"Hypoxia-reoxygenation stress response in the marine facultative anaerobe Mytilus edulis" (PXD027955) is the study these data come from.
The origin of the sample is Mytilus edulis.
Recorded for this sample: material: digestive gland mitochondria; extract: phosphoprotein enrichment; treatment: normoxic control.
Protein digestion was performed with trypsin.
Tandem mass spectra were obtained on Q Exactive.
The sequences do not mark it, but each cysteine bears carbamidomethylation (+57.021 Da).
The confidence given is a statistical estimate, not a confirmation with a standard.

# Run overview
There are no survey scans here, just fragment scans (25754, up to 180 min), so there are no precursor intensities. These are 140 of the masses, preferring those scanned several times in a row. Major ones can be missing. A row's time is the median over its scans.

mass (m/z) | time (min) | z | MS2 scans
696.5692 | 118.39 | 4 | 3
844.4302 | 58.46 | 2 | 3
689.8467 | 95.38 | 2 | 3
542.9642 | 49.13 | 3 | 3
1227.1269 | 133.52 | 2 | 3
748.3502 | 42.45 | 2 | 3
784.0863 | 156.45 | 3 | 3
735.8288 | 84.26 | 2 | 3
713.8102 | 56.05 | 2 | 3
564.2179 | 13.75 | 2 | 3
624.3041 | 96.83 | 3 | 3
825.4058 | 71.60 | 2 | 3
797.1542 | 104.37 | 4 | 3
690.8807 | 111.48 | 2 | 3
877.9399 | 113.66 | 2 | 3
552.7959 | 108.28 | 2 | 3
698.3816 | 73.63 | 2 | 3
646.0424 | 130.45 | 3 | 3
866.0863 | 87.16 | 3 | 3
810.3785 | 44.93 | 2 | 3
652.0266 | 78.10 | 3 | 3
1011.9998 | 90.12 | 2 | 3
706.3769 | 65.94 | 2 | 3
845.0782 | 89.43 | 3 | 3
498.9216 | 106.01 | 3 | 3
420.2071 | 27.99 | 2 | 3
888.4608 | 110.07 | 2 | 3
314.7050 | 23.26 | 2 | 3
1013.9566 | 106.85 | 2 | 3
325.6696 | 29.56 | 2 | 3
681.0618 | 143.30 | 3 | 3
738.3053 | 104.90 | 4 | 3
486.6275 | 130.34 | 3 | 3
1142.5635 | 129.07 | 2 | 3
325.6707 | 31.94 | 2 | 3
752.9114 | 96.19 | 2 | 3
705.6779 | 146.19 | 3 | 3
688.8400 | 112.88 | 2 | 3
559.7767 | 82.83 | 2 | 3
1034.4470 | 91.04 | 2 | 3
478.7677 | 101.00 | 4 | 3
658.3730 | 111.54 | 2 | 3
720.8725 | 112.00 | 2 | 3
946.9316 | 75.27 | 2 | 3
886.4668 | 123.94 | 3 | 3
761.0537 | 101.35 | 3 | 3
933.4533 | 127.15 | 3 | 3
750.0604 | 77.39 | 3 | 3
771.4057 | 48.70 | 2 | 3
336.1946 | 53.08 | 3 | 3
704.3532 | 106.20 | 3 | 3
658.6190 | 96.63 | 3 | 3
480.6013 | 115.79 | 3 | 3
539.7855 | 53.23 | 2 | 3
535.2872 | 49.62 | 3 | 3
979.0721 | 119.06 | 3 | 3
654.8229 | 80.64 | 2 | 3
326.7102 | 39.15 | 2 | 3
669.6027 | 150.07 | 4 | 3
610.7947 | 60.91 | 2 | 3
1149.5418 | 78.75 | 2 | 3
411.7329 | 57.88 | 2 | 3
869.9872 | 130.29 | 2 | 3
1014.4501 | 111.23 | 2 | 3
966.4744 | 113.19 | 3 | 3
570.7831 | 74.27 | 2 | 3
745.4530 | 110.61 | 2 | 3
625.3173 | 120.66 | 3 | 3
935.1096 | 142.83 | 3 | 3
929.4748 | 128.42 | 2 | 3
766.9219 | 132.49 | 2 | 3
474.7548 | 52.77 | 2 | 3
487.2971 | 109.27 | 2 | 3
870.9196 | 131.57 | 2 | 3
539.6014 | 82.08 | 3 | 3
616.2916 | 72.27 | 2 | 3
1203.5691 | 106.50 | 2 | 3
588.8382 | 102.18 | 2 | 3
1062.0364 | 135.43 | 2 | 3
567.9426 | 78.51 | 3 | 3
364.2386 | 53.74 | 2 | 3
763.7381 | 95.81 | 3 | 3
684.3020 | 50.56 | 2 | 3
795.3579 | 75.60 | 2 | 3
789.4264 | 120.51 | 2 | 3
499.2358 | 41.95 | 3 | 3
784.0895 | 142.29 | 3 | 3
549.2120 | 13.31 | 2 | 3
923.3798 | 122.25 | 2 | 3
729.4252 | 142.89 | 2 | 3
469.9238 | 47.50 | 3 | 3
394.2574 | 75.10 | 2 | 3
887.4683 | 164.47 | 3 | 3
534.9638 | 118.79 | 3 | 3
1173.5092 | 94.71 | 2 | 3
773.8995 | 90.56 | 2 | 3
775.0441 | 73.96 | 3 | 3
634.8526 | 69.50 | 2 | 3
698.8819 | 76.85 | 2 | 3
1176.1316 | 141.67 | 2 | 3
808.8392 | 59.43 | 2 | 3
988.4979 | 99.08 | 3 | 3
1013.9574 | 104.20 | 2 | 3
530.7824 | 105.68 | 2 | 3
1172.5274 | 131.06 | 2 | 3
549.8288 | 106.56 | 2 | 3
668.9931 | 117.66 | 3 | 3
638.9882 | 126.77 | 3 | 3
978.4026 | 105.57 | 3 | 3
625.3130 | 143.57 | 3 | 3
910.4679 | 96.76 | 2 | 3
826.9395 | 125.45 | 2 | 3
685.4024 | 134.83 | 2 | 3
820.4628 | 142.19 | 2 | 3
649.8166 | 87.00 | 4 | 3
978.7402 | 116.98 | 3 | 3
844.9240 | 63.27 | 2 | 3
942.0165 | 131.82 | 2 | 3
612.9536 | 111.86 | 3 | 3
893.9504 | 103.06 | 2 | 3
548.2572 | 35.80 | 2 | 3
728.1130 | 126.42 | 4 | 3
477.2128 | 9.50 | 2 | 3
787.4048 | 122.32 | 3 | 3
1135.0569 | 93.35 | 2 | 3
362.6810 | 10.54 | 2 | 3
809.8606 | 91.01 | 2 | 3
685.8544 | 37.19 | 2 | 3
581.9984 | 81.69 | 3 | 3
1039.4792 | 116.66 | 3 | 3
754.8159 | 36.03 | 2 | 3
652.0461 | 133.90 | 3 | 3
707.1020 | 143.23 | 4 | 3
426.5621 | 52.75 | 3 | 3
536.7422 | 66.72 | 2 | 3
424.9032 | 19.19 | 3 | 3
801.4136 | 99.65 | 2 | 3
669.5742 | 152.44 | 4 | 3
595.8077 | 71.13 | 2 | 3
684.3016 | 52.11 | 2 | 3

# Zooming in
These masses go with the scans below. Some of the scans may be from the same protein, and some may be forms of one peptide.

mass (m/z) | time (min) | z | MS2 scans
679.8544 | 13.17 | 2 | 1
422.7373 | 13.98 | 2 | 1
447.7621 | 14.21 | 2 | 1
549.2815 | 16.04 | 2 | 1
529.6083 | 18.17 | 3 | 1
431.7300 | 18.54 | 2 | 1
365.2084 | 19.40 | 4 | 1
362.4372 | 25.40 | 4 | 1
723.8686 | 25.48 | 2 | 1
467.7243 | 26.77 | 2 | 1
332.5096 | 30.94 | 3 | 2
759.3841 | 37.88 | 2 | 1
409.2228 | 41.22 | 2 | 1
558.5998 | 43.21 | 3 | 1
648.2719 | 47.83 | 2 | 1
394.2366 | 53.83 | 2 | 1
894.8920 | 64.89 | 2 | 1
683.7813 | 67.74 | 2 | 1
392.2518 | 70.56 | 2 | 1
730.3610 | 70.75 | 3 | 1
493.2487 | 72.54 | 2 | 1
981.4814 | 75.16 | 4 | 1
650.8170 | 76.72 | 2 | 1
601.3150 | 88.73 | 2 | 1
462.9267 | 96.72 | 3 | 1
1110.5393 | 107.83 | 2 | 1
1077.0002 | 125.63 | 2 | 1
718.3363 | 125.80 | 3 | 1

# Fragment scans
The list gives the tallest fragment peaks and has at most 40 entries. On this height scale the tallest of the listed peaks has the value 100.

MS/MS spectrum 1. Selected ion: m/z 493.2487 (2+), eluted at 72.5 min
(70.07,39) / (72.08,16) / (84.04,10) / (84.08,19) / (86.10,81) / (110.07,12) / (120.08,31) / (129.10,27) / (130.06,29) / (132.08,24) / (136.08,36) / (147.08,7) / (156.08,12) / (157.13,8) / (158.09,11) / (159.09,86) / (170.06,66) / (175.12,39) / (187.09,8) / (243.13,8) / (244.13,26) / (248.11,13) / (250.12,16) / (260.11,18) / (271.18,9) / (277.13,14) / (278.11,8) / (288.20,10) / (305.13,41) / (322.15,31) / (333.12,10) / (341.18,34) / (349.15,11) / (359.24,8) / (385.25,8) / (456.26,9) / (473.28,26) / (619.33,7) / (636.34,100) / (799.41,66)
Peaks accounted for: 175.12 (y1 +R), 288.20 (y2 +L), 359.24 (y3 +A), 473.28 (y4 +N), 636.34 (y5 +Y), 799.41 (y6 +Y), 158.09 (y1-NH3), 271.18 (y2-NH3), 456.26 (y4-NH3), 322.15 (a2), 278.11 (internal YN), 349.15 (internal YNA), 86.10 (immonium L/I), 136.08 (immonium Y), 159.09 (immonium W)
Sequence: WYYNALR - 0.99
Protein: IRS-type PTB domain-containing protein (MEDL_20994, A0A8S3RFC9)

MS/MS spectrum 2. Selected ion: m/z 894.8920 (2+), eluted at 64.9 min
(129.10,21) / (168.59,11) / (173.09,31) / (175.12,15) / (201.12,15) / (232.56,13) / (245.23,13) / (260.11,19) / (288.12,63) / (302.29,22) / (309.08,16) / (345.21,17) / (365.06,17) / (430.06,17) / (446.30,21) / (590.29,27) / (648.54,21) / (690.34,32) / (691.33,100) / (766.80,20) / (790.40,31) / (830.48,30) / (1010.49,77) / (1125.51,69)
Peaks accounted for: 175.12 (y1 +R), 590.29 (y5), 691.33 (y6 +T), 790.40 (y7 +V), 1010.49 (y9 +GY), 1125.51 (y10 +D), 173.09 (b2 +TA), 288.12 (b3 +D), 201.12 (internal VT)
Sequence: TADLDM[Oxidation]DGYVTGQETR via the M+1 peak - 0.99
Protein: EPS15 (MEDL_4772, A0A8S3PZB6)

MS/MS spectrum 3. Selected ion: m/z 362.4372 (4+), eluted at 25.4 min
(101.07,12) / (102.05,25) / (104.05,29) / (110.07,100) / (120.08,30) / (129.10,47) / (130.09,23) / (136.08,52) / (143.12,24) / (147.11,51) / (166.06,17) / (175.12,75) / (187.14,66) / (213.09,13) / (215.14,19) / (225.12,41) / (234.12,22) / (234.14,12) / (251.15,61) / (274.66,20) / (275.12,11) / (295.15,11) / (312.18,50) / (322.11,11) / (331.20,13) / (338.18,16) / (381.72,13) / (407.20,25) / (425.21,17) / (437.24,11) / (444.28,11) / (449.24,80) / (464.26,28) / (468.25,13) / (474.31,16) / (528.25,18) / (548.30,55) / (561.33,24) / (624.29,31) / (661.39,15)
Peaks accounted for: 175.12 (y1 +R), 312.18 (y2 +H), 449.24 (y3 +H), 225.12 (y3(2+)), 548.30 (y4 +V), 274.66 (y4(2+)), 661.39 (y5 +L), 331.20 (y5(2+)), 381.72 (y6(2+) +T), 251.15 (b2 +LH), 338.18 (b3 +S), 425.21 (b4 +S), 295.15 (y2-NH3), 437.24 (y7-H2O(2+)), 407.20 (b4-H2O), 187.14 (internal TL-CO), 215.14 (internal TL), 275.12 (internal HH), 102.05 (immonium E), 104.05 (immonium M), 110.07 (immonium H)
Sequence: LHSSMETLVHHR - 0.99
Protein: Sorting nexin-2 (MEDL_19186, A0A8S3R6G4)

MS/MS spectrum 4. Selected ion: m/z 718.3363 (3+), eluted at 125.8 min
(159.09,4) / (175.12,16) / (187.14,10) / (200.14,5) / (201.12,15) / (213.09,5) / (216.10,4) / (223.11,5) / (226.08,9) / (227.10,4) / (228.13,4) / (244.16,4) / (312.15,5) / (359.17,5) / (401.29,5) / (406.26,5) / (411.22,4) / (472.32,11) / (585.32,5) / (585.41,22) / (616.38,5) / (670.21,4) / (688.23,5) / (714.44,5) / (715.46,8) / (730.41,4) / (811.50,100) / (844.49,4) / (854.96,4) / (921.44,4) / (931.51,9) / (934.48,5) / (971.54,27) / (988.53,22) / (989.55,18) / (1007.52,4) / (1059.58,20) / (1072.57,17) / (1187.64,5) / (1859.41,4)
Peaks accounted for: 175.12 (y1 +R), 401.29 (y3 +LI), 472.32 (y4 +A), 585.41 (y5 +L), 714.44 (y6 +E), 811.50 (y7 +P), 406.26 (y7(2+)), 971.54 (y8 +C), 1072.57 (y9 +T), 226.08 (b2-H2O), 688.23 (b6-H2O), 216.10 (a2), 227.10 (internal PE), 411.22 (internal PELA)
Sequence: ENCSNTFDITCPELALIR - 0.90
Protein: Phosphoinositide phospholipase C (MEDL_50961, A0A8S3UCE1)

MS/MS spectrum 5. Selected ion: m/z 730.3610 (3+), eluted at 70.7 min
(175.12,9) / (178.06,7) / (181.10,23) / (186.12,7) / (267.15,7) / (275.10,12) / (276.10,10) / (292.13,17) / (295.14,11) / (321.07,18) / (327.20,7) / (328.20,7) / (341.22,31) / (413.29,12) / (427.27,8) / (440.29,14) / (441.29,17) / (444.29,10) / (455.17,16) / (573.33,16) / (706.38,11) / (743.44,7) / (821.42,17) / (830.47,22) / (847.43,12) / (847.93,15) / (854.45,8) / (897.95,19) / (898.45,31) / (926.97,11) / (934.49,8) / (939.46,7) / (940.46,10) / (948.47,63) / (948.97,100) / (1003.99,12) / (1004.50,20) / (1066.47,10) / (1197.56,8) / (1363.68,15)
Peaks accounted for: 175.12 (y1 +R), 444.29 (y4 +VLG), 573.33 (y5 +E), 743.44 (y7 +GI), 830.47 (y8 +S), 1363.68 (y13), 847.43 (y16(2+) +SSR), 897.95 (y17(2+) +T), 948.47 (y18(2+) +T), 292.13 (b2 +YQ), 328.20 (y3-NH3), 939.46 (y18-H2O(2+)), 1003.99 (y19-NH3(2+)), 275.10 (b2-NH3), 847.93 (y16(2+) iso1), 898.45 (y17(2+) iso1), 948.97 (y18(2+) iso1), 1004.50 (y19-NH3(2+) iso1)
Sequence: YQTTSSRPYGTDSGIEVLGR via the M+2 peak - 0.90
Protein: Uncharacterized protein (MEDL_21085, A0A8S3RF65)

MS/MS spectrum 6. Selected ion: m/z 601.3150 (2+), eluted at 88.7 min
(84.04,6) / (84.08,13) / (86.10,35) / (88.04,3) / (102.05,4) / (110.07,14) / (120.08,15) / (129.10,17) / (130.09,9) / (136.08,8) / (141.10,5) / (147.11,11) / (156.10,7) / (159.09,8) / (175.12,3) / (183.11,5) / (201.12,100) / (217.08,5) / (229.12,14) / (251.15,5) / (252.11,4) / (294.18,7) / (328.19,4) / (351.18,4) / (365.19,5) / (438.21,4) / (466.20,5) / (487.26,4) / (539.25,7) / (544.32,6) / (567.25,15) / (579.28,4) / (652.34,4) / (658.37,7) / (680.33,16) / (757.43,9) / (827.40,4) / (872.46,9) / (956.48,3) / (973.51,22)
Peaks accounted for: 147.11 (y1 +K), 294.18 (y2 +F), 544.32 (y4 +HI), 658.37 (y5 +N), 757.43 (y6 +V), 872.46 (y7 +D), 973.51 (y8 +T), 487.26 (y8(2+)), 229.12 (b2 +DI), 129.10 (y1-H2O), 130.09 (y1-NH3), 956.48 (y8-NH3), 88.04 (a1), 201.12 (a2), 217.08 (internal TD), 251.15 (internal HI), 252.11 (internal NH), 351.18 (internal VNH), 365.19 (internal NHI), 466.20 (internal DVNH), 84.08 (immonium K-NH3), 86.10 (immonium L/I), 110.07 (immonium H), 120.08 (immonium F)
Sequence: DITDVNHIFK - 0.99
Protein: STX7 (MEDL_2461, A0A8S3PSF1)

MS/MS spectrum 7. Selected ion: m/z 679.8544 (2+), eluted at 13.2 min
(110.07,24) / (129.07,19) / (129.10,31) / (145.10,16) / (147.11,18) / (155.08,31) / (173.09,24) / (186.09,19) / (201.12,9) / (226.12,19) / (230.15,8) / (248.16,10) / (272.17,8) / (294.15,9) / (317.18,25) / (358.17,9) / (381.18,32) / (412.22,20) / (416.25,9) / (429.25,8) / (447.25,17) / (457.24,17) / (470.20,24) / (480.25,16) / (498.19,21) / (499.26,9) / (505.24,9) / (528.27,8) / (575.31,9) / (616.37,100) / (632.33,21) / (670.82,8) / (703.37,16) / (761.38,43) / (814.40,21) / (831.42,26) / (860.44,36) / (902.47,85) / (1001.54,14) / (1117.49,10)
Peaks accounted for: 147.11 (y1 +K), 248.16 (y2 +T), 447.25 (y4 +QA), 575.31 (y5 +Q), 703.37 (y6 +Q), 831.42 (y7 +Q), 902.47 (y8 +A), 1001.54 (y9 +V), 173.09 (b2 +AT), 358.17 (b4 +AN), 457.24 (b5 +V), 129.10 (y1-H2O), 230.15 (y2-H2O), 429.25 (y4-H2O), 814.40 (y7-NH3), 155.08 (b2-H2O), 226.12 (b3-H2O), 145.10 (a2), 186.09 (internal AN)
Sequence: ATANVAQQQQATK - 0.99
Protein: Protein FAM47E (MEDL_27549, A0A8S3S3S5)

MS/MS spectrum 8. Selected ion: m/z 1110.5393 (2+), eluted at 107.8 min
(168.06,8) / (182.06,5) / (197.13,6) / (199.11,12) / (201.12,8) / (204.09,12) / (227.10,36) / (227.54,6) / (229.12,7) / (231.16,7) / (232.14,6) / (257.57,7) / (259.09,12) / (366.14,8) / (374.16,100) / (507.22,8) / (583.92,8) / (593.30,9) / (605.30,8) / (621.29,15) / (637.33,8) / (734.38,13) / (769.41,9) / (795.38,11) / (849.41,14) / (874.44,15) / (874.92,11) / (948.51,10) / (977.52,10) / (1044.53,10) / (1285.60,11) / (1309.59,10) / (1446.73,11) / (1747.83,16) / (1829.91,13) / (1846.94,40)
Peaks accounted for: 374.16 (y3 +PEE), 621.29 (b6), 734.38 (b7 +I), 849.41 (b8 +D), 977.52 (b9 +K), 1747.83 (b16), 874.44 (b16(2+)), 1846.94 (b17 +V), 259.09 (y2-H2O), 1829.91 (b17-NH3), 593.30 (a6), 197.13 (internal VP), 199.11 (internal PE-CO), 201.12 (internal DL-CO), 227.10 (internal PE), 229.12 (internal DL)
Sequence: SAPHDLIDKINDGELEVPEE - 0.90
Protein: Large ribosomal subunit protein uL11 (MEDL_23283, A0A8S3RQP1)

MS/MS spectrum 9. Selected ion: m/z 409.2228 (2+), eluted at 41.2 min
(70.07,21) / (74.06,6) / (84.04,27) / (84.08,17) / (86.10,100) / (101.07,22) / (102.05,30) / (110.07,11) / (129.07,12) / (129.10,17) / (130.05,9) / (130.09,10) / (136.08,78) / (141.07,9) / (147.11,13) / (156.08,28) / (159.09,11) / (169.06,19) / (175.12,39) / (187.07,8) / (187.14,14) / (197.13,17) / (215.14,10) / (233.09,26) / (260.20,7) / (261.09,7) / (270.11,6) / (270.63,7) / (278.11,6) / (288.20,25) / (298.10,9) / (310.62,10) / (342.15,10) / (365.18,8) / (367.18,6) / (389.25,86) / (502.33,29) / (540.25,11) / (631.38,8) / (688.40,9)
Peaks accounted for: 175.12 (y1 +R), 288.20 (y2 +I), 389.25 (y3 +T), 502.33 (y4 +I), 631.38 (y5 +E), 688.40 (y6 +G), 187.07 (b2 +EG), 169.06 (b2-H2O), 298.10 (b3-H2O), 102.05 (a1), 187.14 (internal IT-CO), 197.13 (internal IT-H2O), 215.14 (internal IT), 74.06 (immonium T), 84.04 (immonium E-H2O), 86.10 (immonium L/I)
Sequence: EGEITIR - 0.99
Protein: IRS-type PTB domain-containing protein (MEDL_20994, A0A8S3RFC9)

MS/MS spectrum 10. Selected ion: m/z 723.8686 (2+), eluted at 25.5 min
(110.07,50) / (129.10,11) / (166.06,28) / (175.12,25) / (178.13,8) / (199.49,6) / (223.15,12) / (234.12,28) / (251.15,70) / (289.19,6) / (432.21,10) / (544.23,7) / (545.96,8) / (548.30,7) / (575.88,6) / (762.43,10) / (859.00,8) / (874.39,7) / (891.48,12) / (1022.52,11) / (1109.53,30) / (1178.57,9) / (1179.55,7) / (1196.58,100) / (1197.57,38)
Same neutral mass as scan 3, in a different charge state and at about the same time. Shared peaks include scan 3's b2, y1 and y4.
Peaks accounted for: 175.12 (y1 +R), 548.30 (y4 +VHH), 762.43 (y6 +TL), 891.48 (y7 +E), 1022.52 (y8 +M), 1109.53 (y9 +S), 1196.58 (y10 +S), 251.15 (b2 +LH), 432.21 (y3-NH3), 1178.57 (y10-H2O), 1179.55 (y10-NH3), 223.15 (a2), 110.07 (immonium H)
Sequence: LHSSMETLVHHR - 0.99
Protein: Sorting nexin-2 (MEDL_19186, A0A8S3R6G4)

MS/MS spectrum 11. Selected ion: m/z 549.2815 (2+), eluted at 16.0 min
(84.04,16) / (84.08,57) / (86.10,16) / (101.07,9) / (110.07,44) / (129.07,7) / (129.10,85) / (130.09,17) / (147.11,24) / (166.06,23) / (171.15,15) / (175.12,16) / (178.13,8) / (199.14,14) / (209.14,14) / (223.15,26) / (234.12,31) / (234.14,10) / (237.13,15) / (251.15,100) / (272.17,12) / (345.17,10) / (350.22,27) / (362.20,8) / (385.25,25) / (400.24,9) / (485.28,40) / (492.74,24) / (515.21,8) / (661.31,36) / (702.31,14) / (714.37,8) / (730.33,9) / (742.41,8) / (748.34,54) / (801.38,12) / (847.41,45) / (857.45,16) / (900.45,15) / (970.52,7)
Peaks accounted for: 147.11 (y1 +K), 234.14 (y2 +S), 362.20 (y3 +Q), 661.31 (y6 +PSD), 748.34 (y7 +S), 847.41 (y8 +V), 492.74 (y9(2+) +H), 251.15 (b2 +LH), 350.22 (b3 +V), 129.10 (y1-H2O), 130.09 (y1-NH3), 345.17 (y3-NH3), 730.33 (y7-H2O), 223.15 (a2), 209.14 (internal HV-CO), 237.13 (internal HV), 515.21 (internal PSDQS), 84.04 (immonium Q-NH3), 84.08 (immonium K-NH3), 86.10 (immonium L/I), 101.07 (immonium Q), 110.07 (immonium H)
Sequence: LHVSPSDQSK - 0.99
Protein: STX7 (MEDL_2461, A0A8S3PSF1)

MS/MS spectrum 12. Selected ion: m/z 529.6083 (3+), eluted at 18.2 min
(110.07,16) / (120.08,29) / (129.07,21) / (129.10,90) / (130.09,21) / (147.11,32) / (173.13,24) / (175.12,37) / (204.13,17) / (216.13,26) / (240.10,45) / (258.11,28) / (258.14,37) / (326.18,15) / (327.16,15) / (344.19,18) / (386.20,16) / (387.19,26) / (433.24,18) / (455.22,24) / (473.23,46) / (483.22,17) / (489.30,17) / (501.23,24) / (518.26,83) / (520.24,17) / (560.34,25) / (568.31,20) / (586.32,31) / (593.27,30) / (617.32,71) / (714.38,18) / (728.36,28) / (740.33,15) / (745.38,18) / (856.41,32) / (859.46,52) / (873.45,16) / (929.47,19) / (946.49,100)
Peaks accounted for: 147.11 (y1 +K), 518.26 (y4 +NQE), 617.32 (y5 +V), 745.38 (y6 +Q), 873.45 (y7 +Q), 216.13 (b2 +SK), 344.19 (b3 +Q), 473.23 (b4 +E), 586.32 (b5 +I), 714.38 (b6 +Q), 129.10 (y1-H2O), 130.09 (y1-NH3), 258.14 (y2-H2O), 386.20 (y3-H2O), 387.19 (y3-NH3), 501.23 (y4-NH3), 728.36 (y6-NH3), 856.41 (y7-NH3), 326.18 (b3-H2O), 327.16 (b3-NH3), 455.22 (b4-H2O), 568.31 (b5-H2O), 240.10 (internal QE-H2O), 258.11 (internal QE)
Sequence: SKQEIQQQVNQEK - 0.99
Protein: EPS15 (MEDL_4772, A0A8S3PZB6)

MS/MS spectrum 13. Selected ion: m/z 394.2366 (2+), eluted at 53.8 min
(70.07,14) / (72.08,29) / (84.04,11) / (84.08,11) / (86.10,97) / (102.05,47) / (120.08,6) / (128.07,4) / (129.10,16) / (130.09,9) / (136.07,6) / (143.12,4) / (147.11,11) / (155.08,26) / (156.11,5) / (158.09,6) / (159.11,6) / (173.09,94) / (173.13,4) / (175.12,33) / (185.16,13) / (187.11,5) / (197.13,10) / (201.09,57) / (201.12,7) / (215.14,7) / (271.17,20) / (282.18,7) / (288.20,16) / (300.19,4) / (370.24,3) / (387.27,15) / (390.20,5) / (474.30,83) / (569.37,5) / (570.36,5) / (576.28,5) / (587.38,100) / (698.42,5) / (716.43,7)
Peaks accounted for: 175.12 (y1 +R), 288.20 (y2 +L), 387.27 (y3 +V), 474.30 (y4 +S), 587.38 (y5 +L), 716.43 (y6 +E), 201.09 (b2 +AE), 158.09 (y1-NH3), 271.17 (y2-NH3), 370.24 (y3-NH3), 569.37 (y5-H2O), 570.36 (y5-NH3), 698.42 (y6-H2O), 173.09 (a2), 159.11 (internal SV-CO), 173.13 (internal LS-CO), 187.11 (internal SV), 201.12 (internal LS), 282.18 (internal LSV-H2O), 300.19 (internal LSV), 72.08 (immonium V), 84.04 (immonium E-H2O), 86.10 (immonium L/I), 102.05 (immonium E)
Sequence: AELSVLR - 0.99
Protein: Sorting nexin-2 (MEDL_19186, A0A8S3R6G4)

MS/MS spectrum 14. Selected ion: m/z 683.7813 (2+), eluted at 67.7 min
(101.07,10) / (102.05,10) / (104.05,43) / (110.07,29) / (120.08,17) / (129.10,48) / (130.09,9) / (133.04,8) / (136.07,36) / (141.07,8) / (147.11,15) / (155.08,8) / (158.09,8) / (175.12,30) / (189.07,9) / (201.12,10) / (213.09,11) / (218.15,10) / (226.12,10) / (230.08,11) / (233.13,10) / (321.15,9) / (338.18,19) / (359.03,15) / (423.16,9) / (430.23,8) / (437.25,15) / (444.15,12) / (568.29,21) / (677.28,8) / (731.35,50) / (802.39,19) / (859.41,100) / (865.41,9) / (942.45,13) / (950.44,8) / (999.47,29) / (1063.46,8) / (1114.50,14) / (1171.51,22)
Peaks accounted for: 175.12 (y1 +R), 338.18 (y2 +Y), 437.25 (y3 +V), 568.29 (y4 +M), 731.35 (y5 +Y), 802.39 (y6 +A), 859.41 (y7 +G), 1063.46 (y9 +GM[Oxidation]), 189.07 (b2 +MG), 158.09 (y1-NH3), 321.15 (y2-NH3), 942.45 (y8-CH4SO), 999.47 (y9-CH4SO), 1114.50 (y10-CH4SO), 1171.51 (y11-CH4SO), 444.15 (b5-CH4SO), 230.08 (internal GDG), 104.05 (immonium M), 136.07 (immonium Y)
Sequence: MGDGM[Oxidation]GAYMVYR - 0.99
Protein: Sorting nexin-2 (MEDL_19186, A0A8S3R6G4)

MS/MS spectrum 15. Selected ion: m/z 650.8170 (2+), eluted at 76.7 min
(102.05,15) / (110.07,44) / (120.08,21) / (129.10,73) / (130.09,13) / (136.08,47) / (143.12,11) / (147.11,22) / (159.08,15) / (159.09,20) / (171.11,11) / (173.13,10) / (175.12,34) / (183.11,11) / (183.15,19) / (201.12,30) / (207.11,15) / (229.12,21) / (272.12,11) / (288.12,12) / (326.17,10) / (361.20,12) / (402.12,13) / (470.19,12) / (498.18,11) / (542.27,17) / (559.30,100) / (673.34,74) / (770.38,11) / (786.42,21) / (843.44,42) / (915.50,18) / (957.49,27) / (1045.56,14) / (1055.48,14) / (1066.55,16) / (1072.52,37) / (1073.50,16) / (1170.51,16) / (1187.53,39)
Peaks accounted for: 175.12 (y1 +R), 361.20 (y2 +W), 559.30 (y4 +PT), 673.34 (y5 +N), 786.42 (y6 +L), 843.44 (y7 +G), 957.49 (y8 +N), 1072.52 (y9 +D), 1187.53 (y10 +D), 229.12 (b2 +ID), 542.27 (y4-NH3), 1055.48 (y9-NH3), 1170.51 (y10-NH3), 498.18 (b5-NH3), 201.12 (a2), 143.12 (internal GL-CO), 171.11 (internal GL), 402.12 (internal DDNG), 159.09 (immonium W)
Sequence: IDDNGLNPTWR - 0.99
Protein: Phosphoinositide phospholipase C (MEDL_50961, A0A8S3UCE1)

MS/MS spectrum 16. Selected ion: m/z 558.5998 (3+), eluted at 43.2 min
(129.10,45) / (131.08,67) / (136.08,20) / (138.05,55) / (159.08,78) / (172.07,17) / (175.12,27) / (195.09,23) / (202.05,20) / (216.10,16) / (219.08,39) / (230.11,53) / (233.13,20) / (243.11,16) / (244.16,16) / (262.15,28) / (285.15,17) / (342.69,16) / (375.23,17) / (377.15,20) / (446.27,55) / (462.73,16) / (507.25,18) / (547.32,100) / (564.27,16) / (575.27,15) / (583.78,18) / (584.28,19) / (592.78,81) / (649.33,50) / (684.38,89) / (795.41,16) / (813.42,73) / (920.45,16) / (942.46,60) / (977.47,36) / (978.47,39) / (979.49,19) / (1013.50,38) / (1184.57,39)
Peaks accounted for: 175.12 (y1 +R), 262.15 (y2 +S), 375.23 (y3 +L), 446.27 (y4 +A), 547.32 (y5 +T), 684.38 (y6 +H), 342.69 (y6(2+)), 813.42 (y7 +E), 942.46 (y8 +E), 1013.50 (y9 +A), 507.25 (y9(2+)), 564.27 (y10(2+) +N), 1184.57 (y11 +G), 592.78 (y11(2+)), 649.33 (y12(2+) +L), 159.08 (b2 +SA), 230.11 (b3 +A), 377.15 (b4 +M[Oxidation]), 795.41 (y7-H2O), 462.73 (y8-H2O(2+)), 583.78 (y11-H2O(2+)), 584.28 (y11-NH3(2+)), 131.08 (a2), 172.07 (internal GN), 219.08 (internal AM[Oxidation]), 243.11 (internal GNA), 285.15 (internal LGN)
Sequence: SAAM[Oxidation]LGNAEEHTALSR - 0.99
Protein: Sorting nexin-2 (MEDL_19186, A0A8S3R6G4)

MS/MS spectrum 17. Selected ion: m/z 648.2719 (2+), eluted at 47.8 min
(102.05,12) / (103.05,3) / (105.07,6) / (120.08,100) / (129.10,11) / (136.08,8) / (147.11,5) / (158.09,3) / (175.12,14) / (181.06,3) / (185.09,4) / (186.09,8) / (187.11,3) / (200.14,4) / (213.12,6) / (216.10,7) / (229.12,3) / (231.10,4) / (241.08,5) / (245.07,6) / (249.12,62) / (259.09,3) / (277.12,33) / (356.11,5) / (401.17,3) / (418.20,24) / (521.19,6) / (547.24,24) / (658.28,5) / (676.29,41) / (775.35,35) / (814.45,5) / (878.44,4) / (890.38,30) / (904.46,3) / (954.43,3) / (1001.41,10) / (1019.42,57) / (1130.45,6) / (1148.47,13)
Peaks accounted for: 175.12 (y1 +R), 418.20 (y4 +GGE), 547.24 (y5 +E), 676.29 (y6 +E), 775.35 (y7 +V), 890.38 (y8 +D), 1019.42 (y9 +E), 1148.47 (y10 +E), 277.12 (b2 +FE), 521.19 (b4 +ED), 158.09 (y1-NH3), 401.17 (y4-NH3), 658.28 (y6-H2O), 1001.41 (y9-H2O), 1130.45 (y10-H2O), 249.12 (a2), 229.12 (internal VE), 231.10 (internal EE-CO), 241.08 (internal EE-H2O), 245.07 (internal ED), 259.09 (internal EE), 102.05 (immonium E), 120.08 (immonium F)
Sequence: FEEDVEEGGER - 0.99
Protein: SLC4A7 (MEDL_56183, A0A8S3UJN4)

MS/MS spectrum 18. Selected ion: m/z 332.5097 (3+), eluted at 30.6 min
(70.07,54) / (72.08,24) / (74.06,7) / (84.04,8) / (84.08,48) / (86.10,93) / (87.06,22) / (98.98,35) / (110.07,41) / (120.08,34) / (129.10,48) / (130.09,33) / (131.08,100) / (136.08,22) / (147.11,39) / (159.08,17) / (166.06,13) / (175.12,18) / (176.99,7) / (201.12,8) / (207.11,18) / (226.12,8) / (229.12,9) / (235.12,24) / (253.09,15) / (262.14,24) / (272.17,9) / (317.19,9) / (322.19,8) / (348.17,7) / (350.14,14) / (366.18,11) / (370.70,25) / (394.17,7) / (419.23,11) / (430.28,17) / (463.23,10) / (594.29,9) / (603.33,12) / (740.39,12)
Peaks accounted for: 147.11 (y1 +K), 74.06 (y1(2+)), 262.14 (y2 +D), 603.33 (y5 +DLI), 740.39 (y6 +H), 370.70 (y6(2+)), 419.23 (y7(2+) +P), 159.08 (b2 +SA), 129.10 (y1-H2O), 130.09 (y1-NH3), 131.08 (a2), 201.12 (internal DL-CO), 229.12 (internal DL), 235.12 (internal PH), 253.09 (internal HD), 350.14 (internal PHD), 366.18 (internal HDL), 463.23 (internal PHDL), 70.07 (immonium P), 84.08 (immonium K-NH3), 86.10 (immonium L/I), 110.07 (immonium H)
Sequence: SAPHDLIDK - 0.99
Protein: Large ribosomal subunit protein uL11 (MEDL_23283, A0A8S3RQP1)

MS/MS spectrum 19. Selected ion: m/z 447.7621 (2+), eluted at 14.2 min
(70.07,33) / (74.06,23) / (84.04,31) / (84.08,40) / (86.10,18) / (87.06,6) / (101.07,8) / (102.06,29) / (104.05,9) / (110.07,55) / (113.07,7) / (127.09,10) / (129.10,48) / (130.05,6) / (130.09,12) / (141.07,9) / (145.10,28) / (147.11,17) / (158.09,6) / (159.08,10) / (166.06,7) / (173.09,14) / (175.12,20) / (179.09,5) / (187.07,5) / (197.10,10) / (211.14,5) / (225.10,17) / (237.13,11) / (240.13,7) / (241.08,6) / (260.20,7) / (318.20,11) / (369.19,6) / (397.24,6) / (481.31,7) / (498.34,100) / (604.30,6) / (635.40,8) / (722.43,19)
Peaks accounted for: 175.12 (y1 +R), 498.34 (y4 +PLL), 635.40 (y5 +H), 318.20 (y5(2+)), 722.43 (y6 +S), 397.24 (y7(2+) +A), 173.09 (b2 +TA), 158.09 (y1-NH3), 481.31 (y4-NH3), 74.06 (a1), 145.10 (a2), 141.07 (internal AS-H2O), 159.08 (internal AS), 197.10 (internal SH-CO), 211.14 (internal PL), 225.10 (internal SH), 70.07 (immonium P), 86.10 (immonium L/I), 110.07 (immonium H)
Sequence: TASHPLLR - 0.99
Protein: Sorting nexin-2 (MEDL_19186, A0A8S3R6G4)

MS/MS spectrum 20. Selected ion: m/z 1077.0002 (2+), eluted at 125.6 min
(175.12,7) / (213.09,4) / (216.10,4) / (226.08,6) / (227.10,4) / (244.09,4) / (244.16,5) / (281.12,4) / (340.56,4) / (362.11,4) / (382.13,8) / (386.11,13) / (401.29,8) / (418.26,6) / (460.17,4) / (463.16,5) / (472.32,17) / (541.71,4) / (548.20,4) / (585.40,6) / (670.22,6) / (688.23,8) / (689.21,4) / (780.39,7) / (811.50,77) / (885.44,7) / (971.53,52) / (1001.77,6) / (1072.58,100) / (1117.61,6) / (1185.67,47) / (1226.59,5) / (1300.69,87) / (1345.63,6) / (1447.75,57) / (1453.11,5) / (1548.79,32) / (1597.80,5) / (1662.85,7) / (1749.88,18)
The same neutral mass as scan 4, at another charge and at about the same time. Recurring here: scan 4's y1, y3, y4, y5, y7, y8 and y9.
Peaks accounted for: 175.12 (y1 +R), 401.29 (y3 +LI), 472.32 (y4 +A), 585.40 (y5 +L), 811.50 (y7 +PE), 971.53 (y8 +C), 1072.58 (y9 +T), 1185.67 (y10 +I), 1300.69 (y11 +D), 1447.75 (y12 +F), 1548.79 (y13 +T), 1662.85 (y14 +N), 1749.88 (y15 +S), 244.09 (b2 +EN), 226.08 (b2-H2O), 386.11 (b3-H2O), 688.23 (b6-H2O), 216.10 (a2), 227.10 (internal PE), 362.11 (internal NCS), 463.16 (internal CSNT)
Sequence: ENCSNTFDITCPELALIR - 0.99
Protein: Phosphoinositide phospholipase C (MEDL_50961, A0A8S3UCE1)

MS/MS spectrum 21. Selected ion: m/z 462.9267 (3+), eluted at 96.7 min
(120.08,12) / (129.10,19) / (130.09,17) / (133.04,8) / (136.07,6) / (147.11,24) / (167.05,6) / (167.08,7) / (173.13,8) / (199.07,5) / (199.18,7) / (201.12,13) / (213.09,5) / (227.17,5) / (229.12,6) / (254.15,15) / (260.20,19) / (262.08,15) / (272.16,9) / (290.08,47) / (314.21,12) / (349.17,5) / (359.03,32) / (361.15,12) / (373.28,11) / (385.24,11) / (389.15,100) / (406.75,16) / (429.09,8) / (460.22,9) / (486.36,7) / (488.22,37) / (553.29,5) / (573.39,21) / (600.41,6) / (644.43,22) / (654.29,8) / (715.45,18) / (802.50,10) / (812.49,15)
Peaks accounted for: 147.11 (y1 +K), 260.20 (y2 +I), 373.28 (y3 +L), 486.36 (y4 +L), 573.39 (y5 +S), 644.43 (y6 +A), 802.50 (y8 +SA), 290.08 (b2 +CE), 389.15 (b3 +V), 488.22 (b4 +V), 129.10 (y1-H2O), 130.09 (y1-NH3), 314.21 (y6-NH3(2+)), 654.29 (b6-H2O), 133.04 (a1), 262.08 (a2), 361.15 (a3), 460.22 (a4), 173.13 (internal SL-CO), 199.18 (internal LL-CO), 201.12 (internal SL), 227.17 (internal LL), 229.12 (internal EV), 254.15 (internal ASL-H2O), 272.16 (internal ASL), 385.24 (internal ASLL)
Sequence: CEVVPSAASLLIK - 0.99
Protein: Large ribosomal subunit protein uL11 (MEDL_23283, A0A8S3RQP1)

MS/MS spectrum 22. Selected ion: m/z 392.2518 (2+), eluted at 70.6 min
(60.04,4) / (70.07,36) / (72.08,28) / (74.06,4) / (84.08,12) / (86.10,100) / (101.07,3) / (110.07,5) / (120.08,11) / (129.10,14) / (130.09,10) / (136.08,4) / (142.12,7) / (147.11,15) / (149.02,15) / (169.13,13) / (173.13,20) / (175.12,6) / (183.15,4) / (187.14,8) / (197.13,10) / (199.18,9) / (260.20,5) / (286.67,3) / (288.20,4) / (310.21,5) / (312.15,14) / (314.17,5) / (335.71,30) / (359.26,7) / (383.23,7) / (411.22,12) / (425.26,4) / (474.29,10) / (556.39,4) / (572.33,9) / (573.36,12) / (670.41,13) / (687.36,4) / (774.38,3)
Peaks accounted for: 147.11 (y1 +K), 260.20 (y2 +L), 359.26 (y3 +V), 474.29 (y4 +D), 573.36 (y5 +V), 670.41 (y6 +P), 335.71 (y6(2+)), 310.21 (b3 +LPV), 129.10 (y1-H2O), 130.09 (y1-NH3), 183.15 (a2), 169.13 (internal PV-CO), 197.13 (internal PV), 312.15 (internal PVD), 314.17 (internal VDV), 411.22 (internal PVDV), 70.07 (immonium P), 72.08 (immonium V), 84.08 (immonium K-NH3), 86.10 (immonium L/I)
Sequence: LPVDVLK - 0.98
Protein: EPS15 (MEDL_4772, A0A8S3PZB6)

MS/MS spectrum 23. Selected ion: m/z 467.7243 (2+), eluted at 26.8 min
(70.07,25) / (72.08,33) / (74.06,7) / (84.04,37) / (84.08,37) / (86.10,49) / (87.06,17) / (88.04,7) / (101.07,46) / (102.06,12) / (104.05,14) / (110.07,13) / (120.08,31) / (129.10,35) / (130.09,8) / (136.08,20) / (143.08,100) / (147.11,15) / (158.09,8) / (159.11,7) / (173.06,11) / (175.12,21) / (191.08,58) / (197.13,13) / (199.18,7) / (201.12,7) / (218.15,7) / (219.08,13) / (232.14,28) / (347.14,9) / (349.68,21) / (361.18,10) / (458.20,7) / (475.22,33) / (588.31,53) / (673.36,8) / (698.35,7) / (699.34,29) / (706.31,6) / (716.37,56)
Peaks accounted for: 175.12 (y1 +R), 232.14 (y2 +G), 361.18 (y3 +E), 475.22 (y4 +N), 588.31 (y5 +L), 716.37 (y6 +Q), 219.08 (b2 +SM), 347.14 (b3 +Q), 158.09 (y1-NH3), 458.20 (y4-NH3), 698.35 (y6-H2O), 699.34 (y6-NH3), 349.68 (y6-H2O(2+)), 191.08 (a2), 84.04 (immonium E-H2O), 86.10 (immonium L/I), 87.06 (immonium N), 101.07 (immonium Q), 102.06 (immonium E), 104.05 (immonium M)
Sequence: SMQLNEGR - 0.99
Protein: Phosphoinositide phospholipase C (MEDL_50961, A0A8S3UCE1)

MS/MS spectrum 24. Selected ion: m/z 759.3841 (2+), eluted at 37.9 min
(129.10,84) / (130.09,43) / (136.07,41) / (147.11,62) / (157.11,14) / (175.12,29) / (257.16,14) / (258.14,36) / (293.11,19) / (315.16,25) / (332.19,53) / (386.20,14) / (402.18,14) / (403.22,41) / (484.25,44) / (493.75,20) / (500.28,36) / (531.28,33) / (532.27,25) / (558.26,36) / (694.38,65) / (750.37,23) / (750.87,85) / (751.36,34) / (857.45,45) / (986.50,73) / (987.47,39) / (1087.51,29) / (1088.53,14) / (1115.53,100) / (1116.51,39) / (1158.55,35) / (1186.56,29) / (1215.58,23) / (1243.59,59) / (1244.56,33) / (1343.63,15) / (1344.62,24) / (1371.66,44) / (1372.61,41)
Peaks accounted for: 147.11 (y1 +K), 332.19 (y3 +GQ), 403.22 (y4 +A), 532.27 (y5 +E), 484.25 (b4), 694.38 (b6 +PL), 857.45 (b7 +Y), 986.50 (b8 +E), 493.75 (b8(2+)), 1115.53 (b9 +E), 558.26 (b9(2+)), 1186.56 (b10 +A), 1243.59 (b11 +G), 1371.66 (b12 +Q), 129.10 (y1-H2O), 130.09 (y1-NH3), 257.16 (y2-H2O), 258.14 (y2-NH3), 315.16 (y3-NH3), 386.20 (y4-NH3), 1343.63 (y12-H2O), 1344.62 (y12-NH3), 750.37 (prec-H2O(2+)), 750.87 (prec-NH3(2+)), 293.11 (internal YE), 136.07 (immonium Y)
Sequence: RPTEPLYEEAGQK - 0.99
Protein: IRS-type PTB domain-containing protein (MEDL_20994, A0A8S3RFC9)

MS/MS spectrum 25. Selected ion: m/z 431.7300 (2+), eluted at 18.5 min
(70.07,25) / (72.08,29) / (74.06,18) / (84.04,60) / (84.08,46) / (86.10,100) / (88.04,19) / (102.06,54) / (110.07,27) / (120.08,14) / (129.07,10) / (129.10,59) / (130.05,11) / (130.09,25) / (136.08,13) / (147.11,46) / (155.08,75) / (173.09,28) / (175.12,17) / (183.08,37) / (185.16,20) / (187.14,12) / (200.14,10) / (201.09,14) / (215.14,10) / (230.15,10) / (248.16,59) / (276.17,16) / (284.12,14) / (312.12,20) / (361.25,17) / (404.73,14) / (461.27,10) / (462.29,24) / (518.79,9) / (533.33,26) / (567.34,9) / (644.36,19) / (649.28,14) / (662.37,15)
Peaks accounted for: 147.11 (y1 +K), 248.16 (y2 +T), 361.25 (y3 +L), 462.29 (y4 +T), 533.33 (y5 +A), 662.37 (y6 +E), 201.09 (b2 +EA), 129.10 (y1-H2O), 130.09 (y1-NH3), 230.15 (y2-H2O), 644.36 (y6-H2O), 183.08 (b2-H2O), 312.12 (b3-H2O), 102.06 (a1), 173.09 (a2), 187.14 (internal TL-CO), 215.14 (internal TL), 74.06 (immonium T), 84.04 (immonium E-H2O), 84.08 (immonium K-NH3), 86.10 (immonium L/I)
Sequence: EAEATLTK - 0.99
Protein: Sorting nexin-2 (MEDL_19186, A0A8S3R6G4)

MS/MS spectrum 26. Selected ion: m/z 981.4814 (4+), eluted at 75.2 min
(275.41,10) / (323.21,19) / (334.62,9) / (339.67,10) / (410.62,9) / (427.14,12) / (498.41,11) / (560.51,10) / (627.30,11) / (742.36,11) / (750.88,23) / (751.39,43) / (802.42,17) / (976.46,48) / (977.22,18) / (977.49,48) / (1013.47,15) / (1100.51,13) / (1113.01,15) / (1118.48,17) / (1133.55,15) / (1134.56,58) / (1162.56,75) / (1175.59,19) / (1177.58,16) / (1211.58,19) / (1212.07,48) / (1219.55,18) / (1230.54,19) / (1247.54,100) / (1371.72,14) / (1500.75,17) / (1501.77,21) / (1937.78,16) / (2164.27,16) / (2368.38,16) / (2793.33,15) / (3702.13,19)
Peaks accounted for: 976.46 (y10), 1162.56 (y12 +SV), 1500.75 (y15 +PQI), 750.88 (y15(2+)), 1247.54 (b11), 1013.47 (b18(2+)), 1211.58 (b22(2+)), 1230.54 (b11-NH3), 1219.55 (a11), 323.21 (internal PPK), 751.39 (y15(2+) iso1), 1212.07 (b22(2+) iso1)
Sequence: KDESNPFNSVEPPKPTEEPTPTPQISVSSHSSSSAVK via the M+1 peak - 0.60; or none of these - 0.40
Protein: a variant or close relative of Sorting nexin-2 (MEDL_19186, A0A8S3R6G4), if the peptide is right

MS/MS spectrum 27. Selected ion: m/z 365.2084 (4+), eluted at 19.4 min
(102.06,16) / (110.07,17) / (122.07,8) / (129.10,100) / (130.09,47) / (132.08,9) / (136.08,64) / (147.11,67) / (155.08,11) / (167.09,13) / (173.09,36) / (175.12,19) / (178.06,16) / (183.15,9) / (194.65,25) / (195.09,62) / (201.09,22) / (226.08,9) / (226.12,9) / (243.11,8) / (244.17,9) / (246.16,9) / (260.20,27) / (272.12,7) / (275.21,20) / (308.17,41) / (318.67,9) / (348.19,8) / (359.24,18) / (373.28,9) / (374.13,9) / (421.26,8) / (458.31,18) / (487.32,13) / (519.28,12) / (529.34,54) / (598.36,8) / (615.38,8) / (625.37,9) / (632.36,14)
Peaks accounted for: 147.11 (y1 +K), 275.21 (y2 +K), 194.65 (y3(2+) +I), 632.36 (y5 +ED), 195.09 (b2 +GH), 308.17 (b3 +I), 421.26 (b4 +L), 129.10 (y1-H2O), 130.09 (y1-NH3), 167.09 (a2), 102.06 (immonium E), 110.07 (immonium H), 136.08 (immonium Y)
Sequence: GHILYNKEDIKK - 0.99
Protein: TMED10 (MEDL_6858, A0A8S3QAN6)

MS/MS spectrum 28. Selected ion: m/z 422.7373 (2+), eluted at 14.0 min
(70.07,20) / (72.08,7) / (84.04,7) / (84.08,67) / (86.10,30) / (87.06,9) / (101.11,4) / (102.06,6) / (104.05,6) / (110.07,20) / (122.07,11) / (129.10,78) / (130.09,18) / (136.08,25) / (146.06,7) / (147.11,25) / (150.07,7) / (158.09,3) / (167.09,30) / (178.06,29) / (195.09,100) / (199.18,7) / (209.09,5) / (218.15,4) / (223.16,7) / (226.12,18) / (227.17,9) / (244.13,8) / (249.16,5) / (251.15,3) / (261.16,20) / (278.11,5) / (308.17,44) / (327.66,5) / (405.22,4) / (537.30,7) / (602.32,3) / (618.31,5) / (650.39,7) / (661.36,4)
Against scan 27, the neutral mass is about 613.34 Da lighter. Recurring here: that scan's b2, b3 and y1.
Peaks accounted for: 147.11 (y1 +K), 261.16 (y2 +N), 537.30 (y4 +LY), 650.39 (y5 +I), 195.09 (b2 +GH), 308.17 (b3 +I), 129.10 (y1-H2O), 130.09 (y1-NH3), 244.13 (y2-NH3), 167.09 (a2), 199.18 (internal IL-CO), 223.16 (internal HI-CO), 227.17 (internal IL), 251.15 (internal HI), 278.11 (internal YN), 84.08 (immonium K-NH3), 86.10 (immonium L/I), 87.06 (immonium N), 101.11 (immonium K), 110.07 (immonium H), 136.08 (immonium Y)
Sequence: GHILYNK - 0.95
Protein: TMED10 (MEDL_6858, A0A8S3QAN6)

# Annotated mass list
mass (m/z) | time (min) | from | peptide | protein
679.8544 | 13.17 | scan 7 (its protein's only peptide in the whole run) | ATANVAQQQQATK | Protein FAM47E (A0A8S3S3S5) (rests on one peptide)
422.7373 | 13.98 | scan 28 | GHILYNK | TMED10 (A0A8S3QAN6)
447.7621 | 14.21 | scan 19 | TASHPLLR | Sorting nexin-2 (A0A8S3R6G4)
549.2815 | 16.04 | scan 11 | LHVSPSDQSK | STX7 (A0A8S3PSF1)
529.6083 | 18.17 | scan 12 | SKQEIQQQVNQEK | EPS15 (A0A8S3PZB6)
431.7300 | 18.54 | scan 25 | EAEATLTK | Sorting nexin-2 (A0A8S3R6G4)
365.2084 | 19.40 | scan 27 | GHILYNKEDIKK | TMED10 (A0A8S3QAN6)
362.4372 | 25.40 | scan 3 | LHSSMETLVHHR | Sorting nexin-2 (A0A8S3R6G4)
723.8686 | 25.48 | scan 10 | LHSSMETLVHHR | Sorting nexin-2 (A0A8S3R6G4)
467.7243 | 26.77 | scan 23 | SMQLNEGR | Phosphoinositide phospholipase C (A0A8S3UCE1)
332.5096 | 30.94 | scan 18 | SAPHDLIDK | Large ribosomal subunit protein uL11 (A0A8S3RQP1)
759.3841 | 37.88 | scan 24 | RPTEPLYEEAGQK | IRS-type PTB domain-containing protein (A0A8S3RFC9)
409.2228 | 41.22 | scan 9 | EGEITIR | IRS-type PTB domain-containing protein (A0A8S3RFC9)
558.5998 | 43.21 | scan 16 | SAAM[Oxidation]LGNAEEHTALSR | Sorting nexin-2 (A0A8S3R6G4)
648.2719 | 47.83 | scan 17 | FEEDVEEGGER | SLC4A7 (A0A8S3UJN4)
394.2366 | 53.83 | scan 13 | AELSVLR | Sorting nexin-2 (A0A8S3R6G4)
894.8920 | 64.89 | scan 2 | TADLDM[Oxidation]DGYVTGQETR via the M+1 peak | EPS15 (A0A8S3PZB6)
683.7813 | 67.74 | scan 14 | MGDGM[Oxidation]GAYMVYR | Sorting nexin-2 (A0A8S3R6G4)
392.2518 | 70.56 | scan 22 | LPVDVLK | EPS15 (A0A8S3PZB6)
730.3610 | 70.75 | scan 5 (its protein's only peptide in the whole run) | YQTTSSRPYGTDSGIEVLGR via the M+2 peak | Uncharacterized protein (A0A8S3RF65) (rests on one peptide)
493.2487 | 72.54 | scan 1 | WYYNALR | IRS-type PTB domain-containing protein (A0A8S3RFC9)
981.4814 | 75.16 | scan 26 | KDESNPFNSVEPPKPTEEPTPTPQISVSSHSSSSAVK via the M+1 peak (uncertain) | a variant or close relative of Sorting nexin-2 (A0A8S3R6G4), if the peptide is right
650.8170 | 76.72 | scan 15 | IDDNGLNPTWR | Phosphoinositide phospholipase C (A0A8S3UCE1)
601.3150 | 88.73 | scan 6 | DITDVNHIFK | STX7 (A0A8S3PSF1)
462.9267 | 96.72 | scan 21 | CEVVPSAASLLIK | Large ribosomal subunit protein uL11 (A0A8S3RQP1)
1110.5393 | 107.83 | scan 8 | SAPHDLIDKINDGELEVPEE | Large ribosomal subunit protein uL11 (A0A8S3RQP1)
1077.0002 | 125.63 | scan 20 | ENCSNTFDITCPELALIR | Phosphoinositide phospholipase C (A0A8S3UCE1)
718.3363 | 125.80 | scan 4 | ENCSNTFDITCPELALIR | Phosphoinositide phospholipase C (A0A8S3UCE1)

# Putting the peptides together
- Scans 1, 9 and 24: 3 peptides of IRS-type PTB domain-containing protein (MEDL_20994, A0A8S3RFC9). These scans cover residues 11-17, 136-142 and 310-322 of its 475 residues.
- Scans 2, 12 and 22: 3 peptides of EPS15 (MEDL_4772, A0A8S3PZB6). These scans cover residues 161-167, 281-296 and 536-548 of its 813 residues.
- Scans 3, 10, 13, 14, 16, 19 and 25: 6 peptides of Sorting nexin-2 (MEDL_19186, A0A8S3R6G4). These scans cover residues 124-135, 148-154, 218-225, 296-307, 320-335 and 392-399 of its 492 residues. Scan 26 may belong here too.
- Scans 4, 15, 20 and 23: 3 peptides of Phosphoinositide phospholipase C (MEDL_50961, A0A8S3UCE1). These scans cover residues 29-36 and 114-142 of its 393 residues.
- Scans 6 and 11: 2 peptides of STX7 (MEDL_2461, A0A8S3PSF1). These scans cover residues 295-304 and 396-405 of its 495 residues.
- Scans 8, 18 and 21: 3 peptides of Large ribosomal subunit protein uL11 (MEDL_23283, A0A8S3RQP1). These scans cover residues 71-83 and 146-165 of its 165 residues.
- Scans 27 and 28: 2 peptides of TMED10 (MEDL_6858, A0A8S3QAN6). These scans cover residues 45-56 of its 194 residues.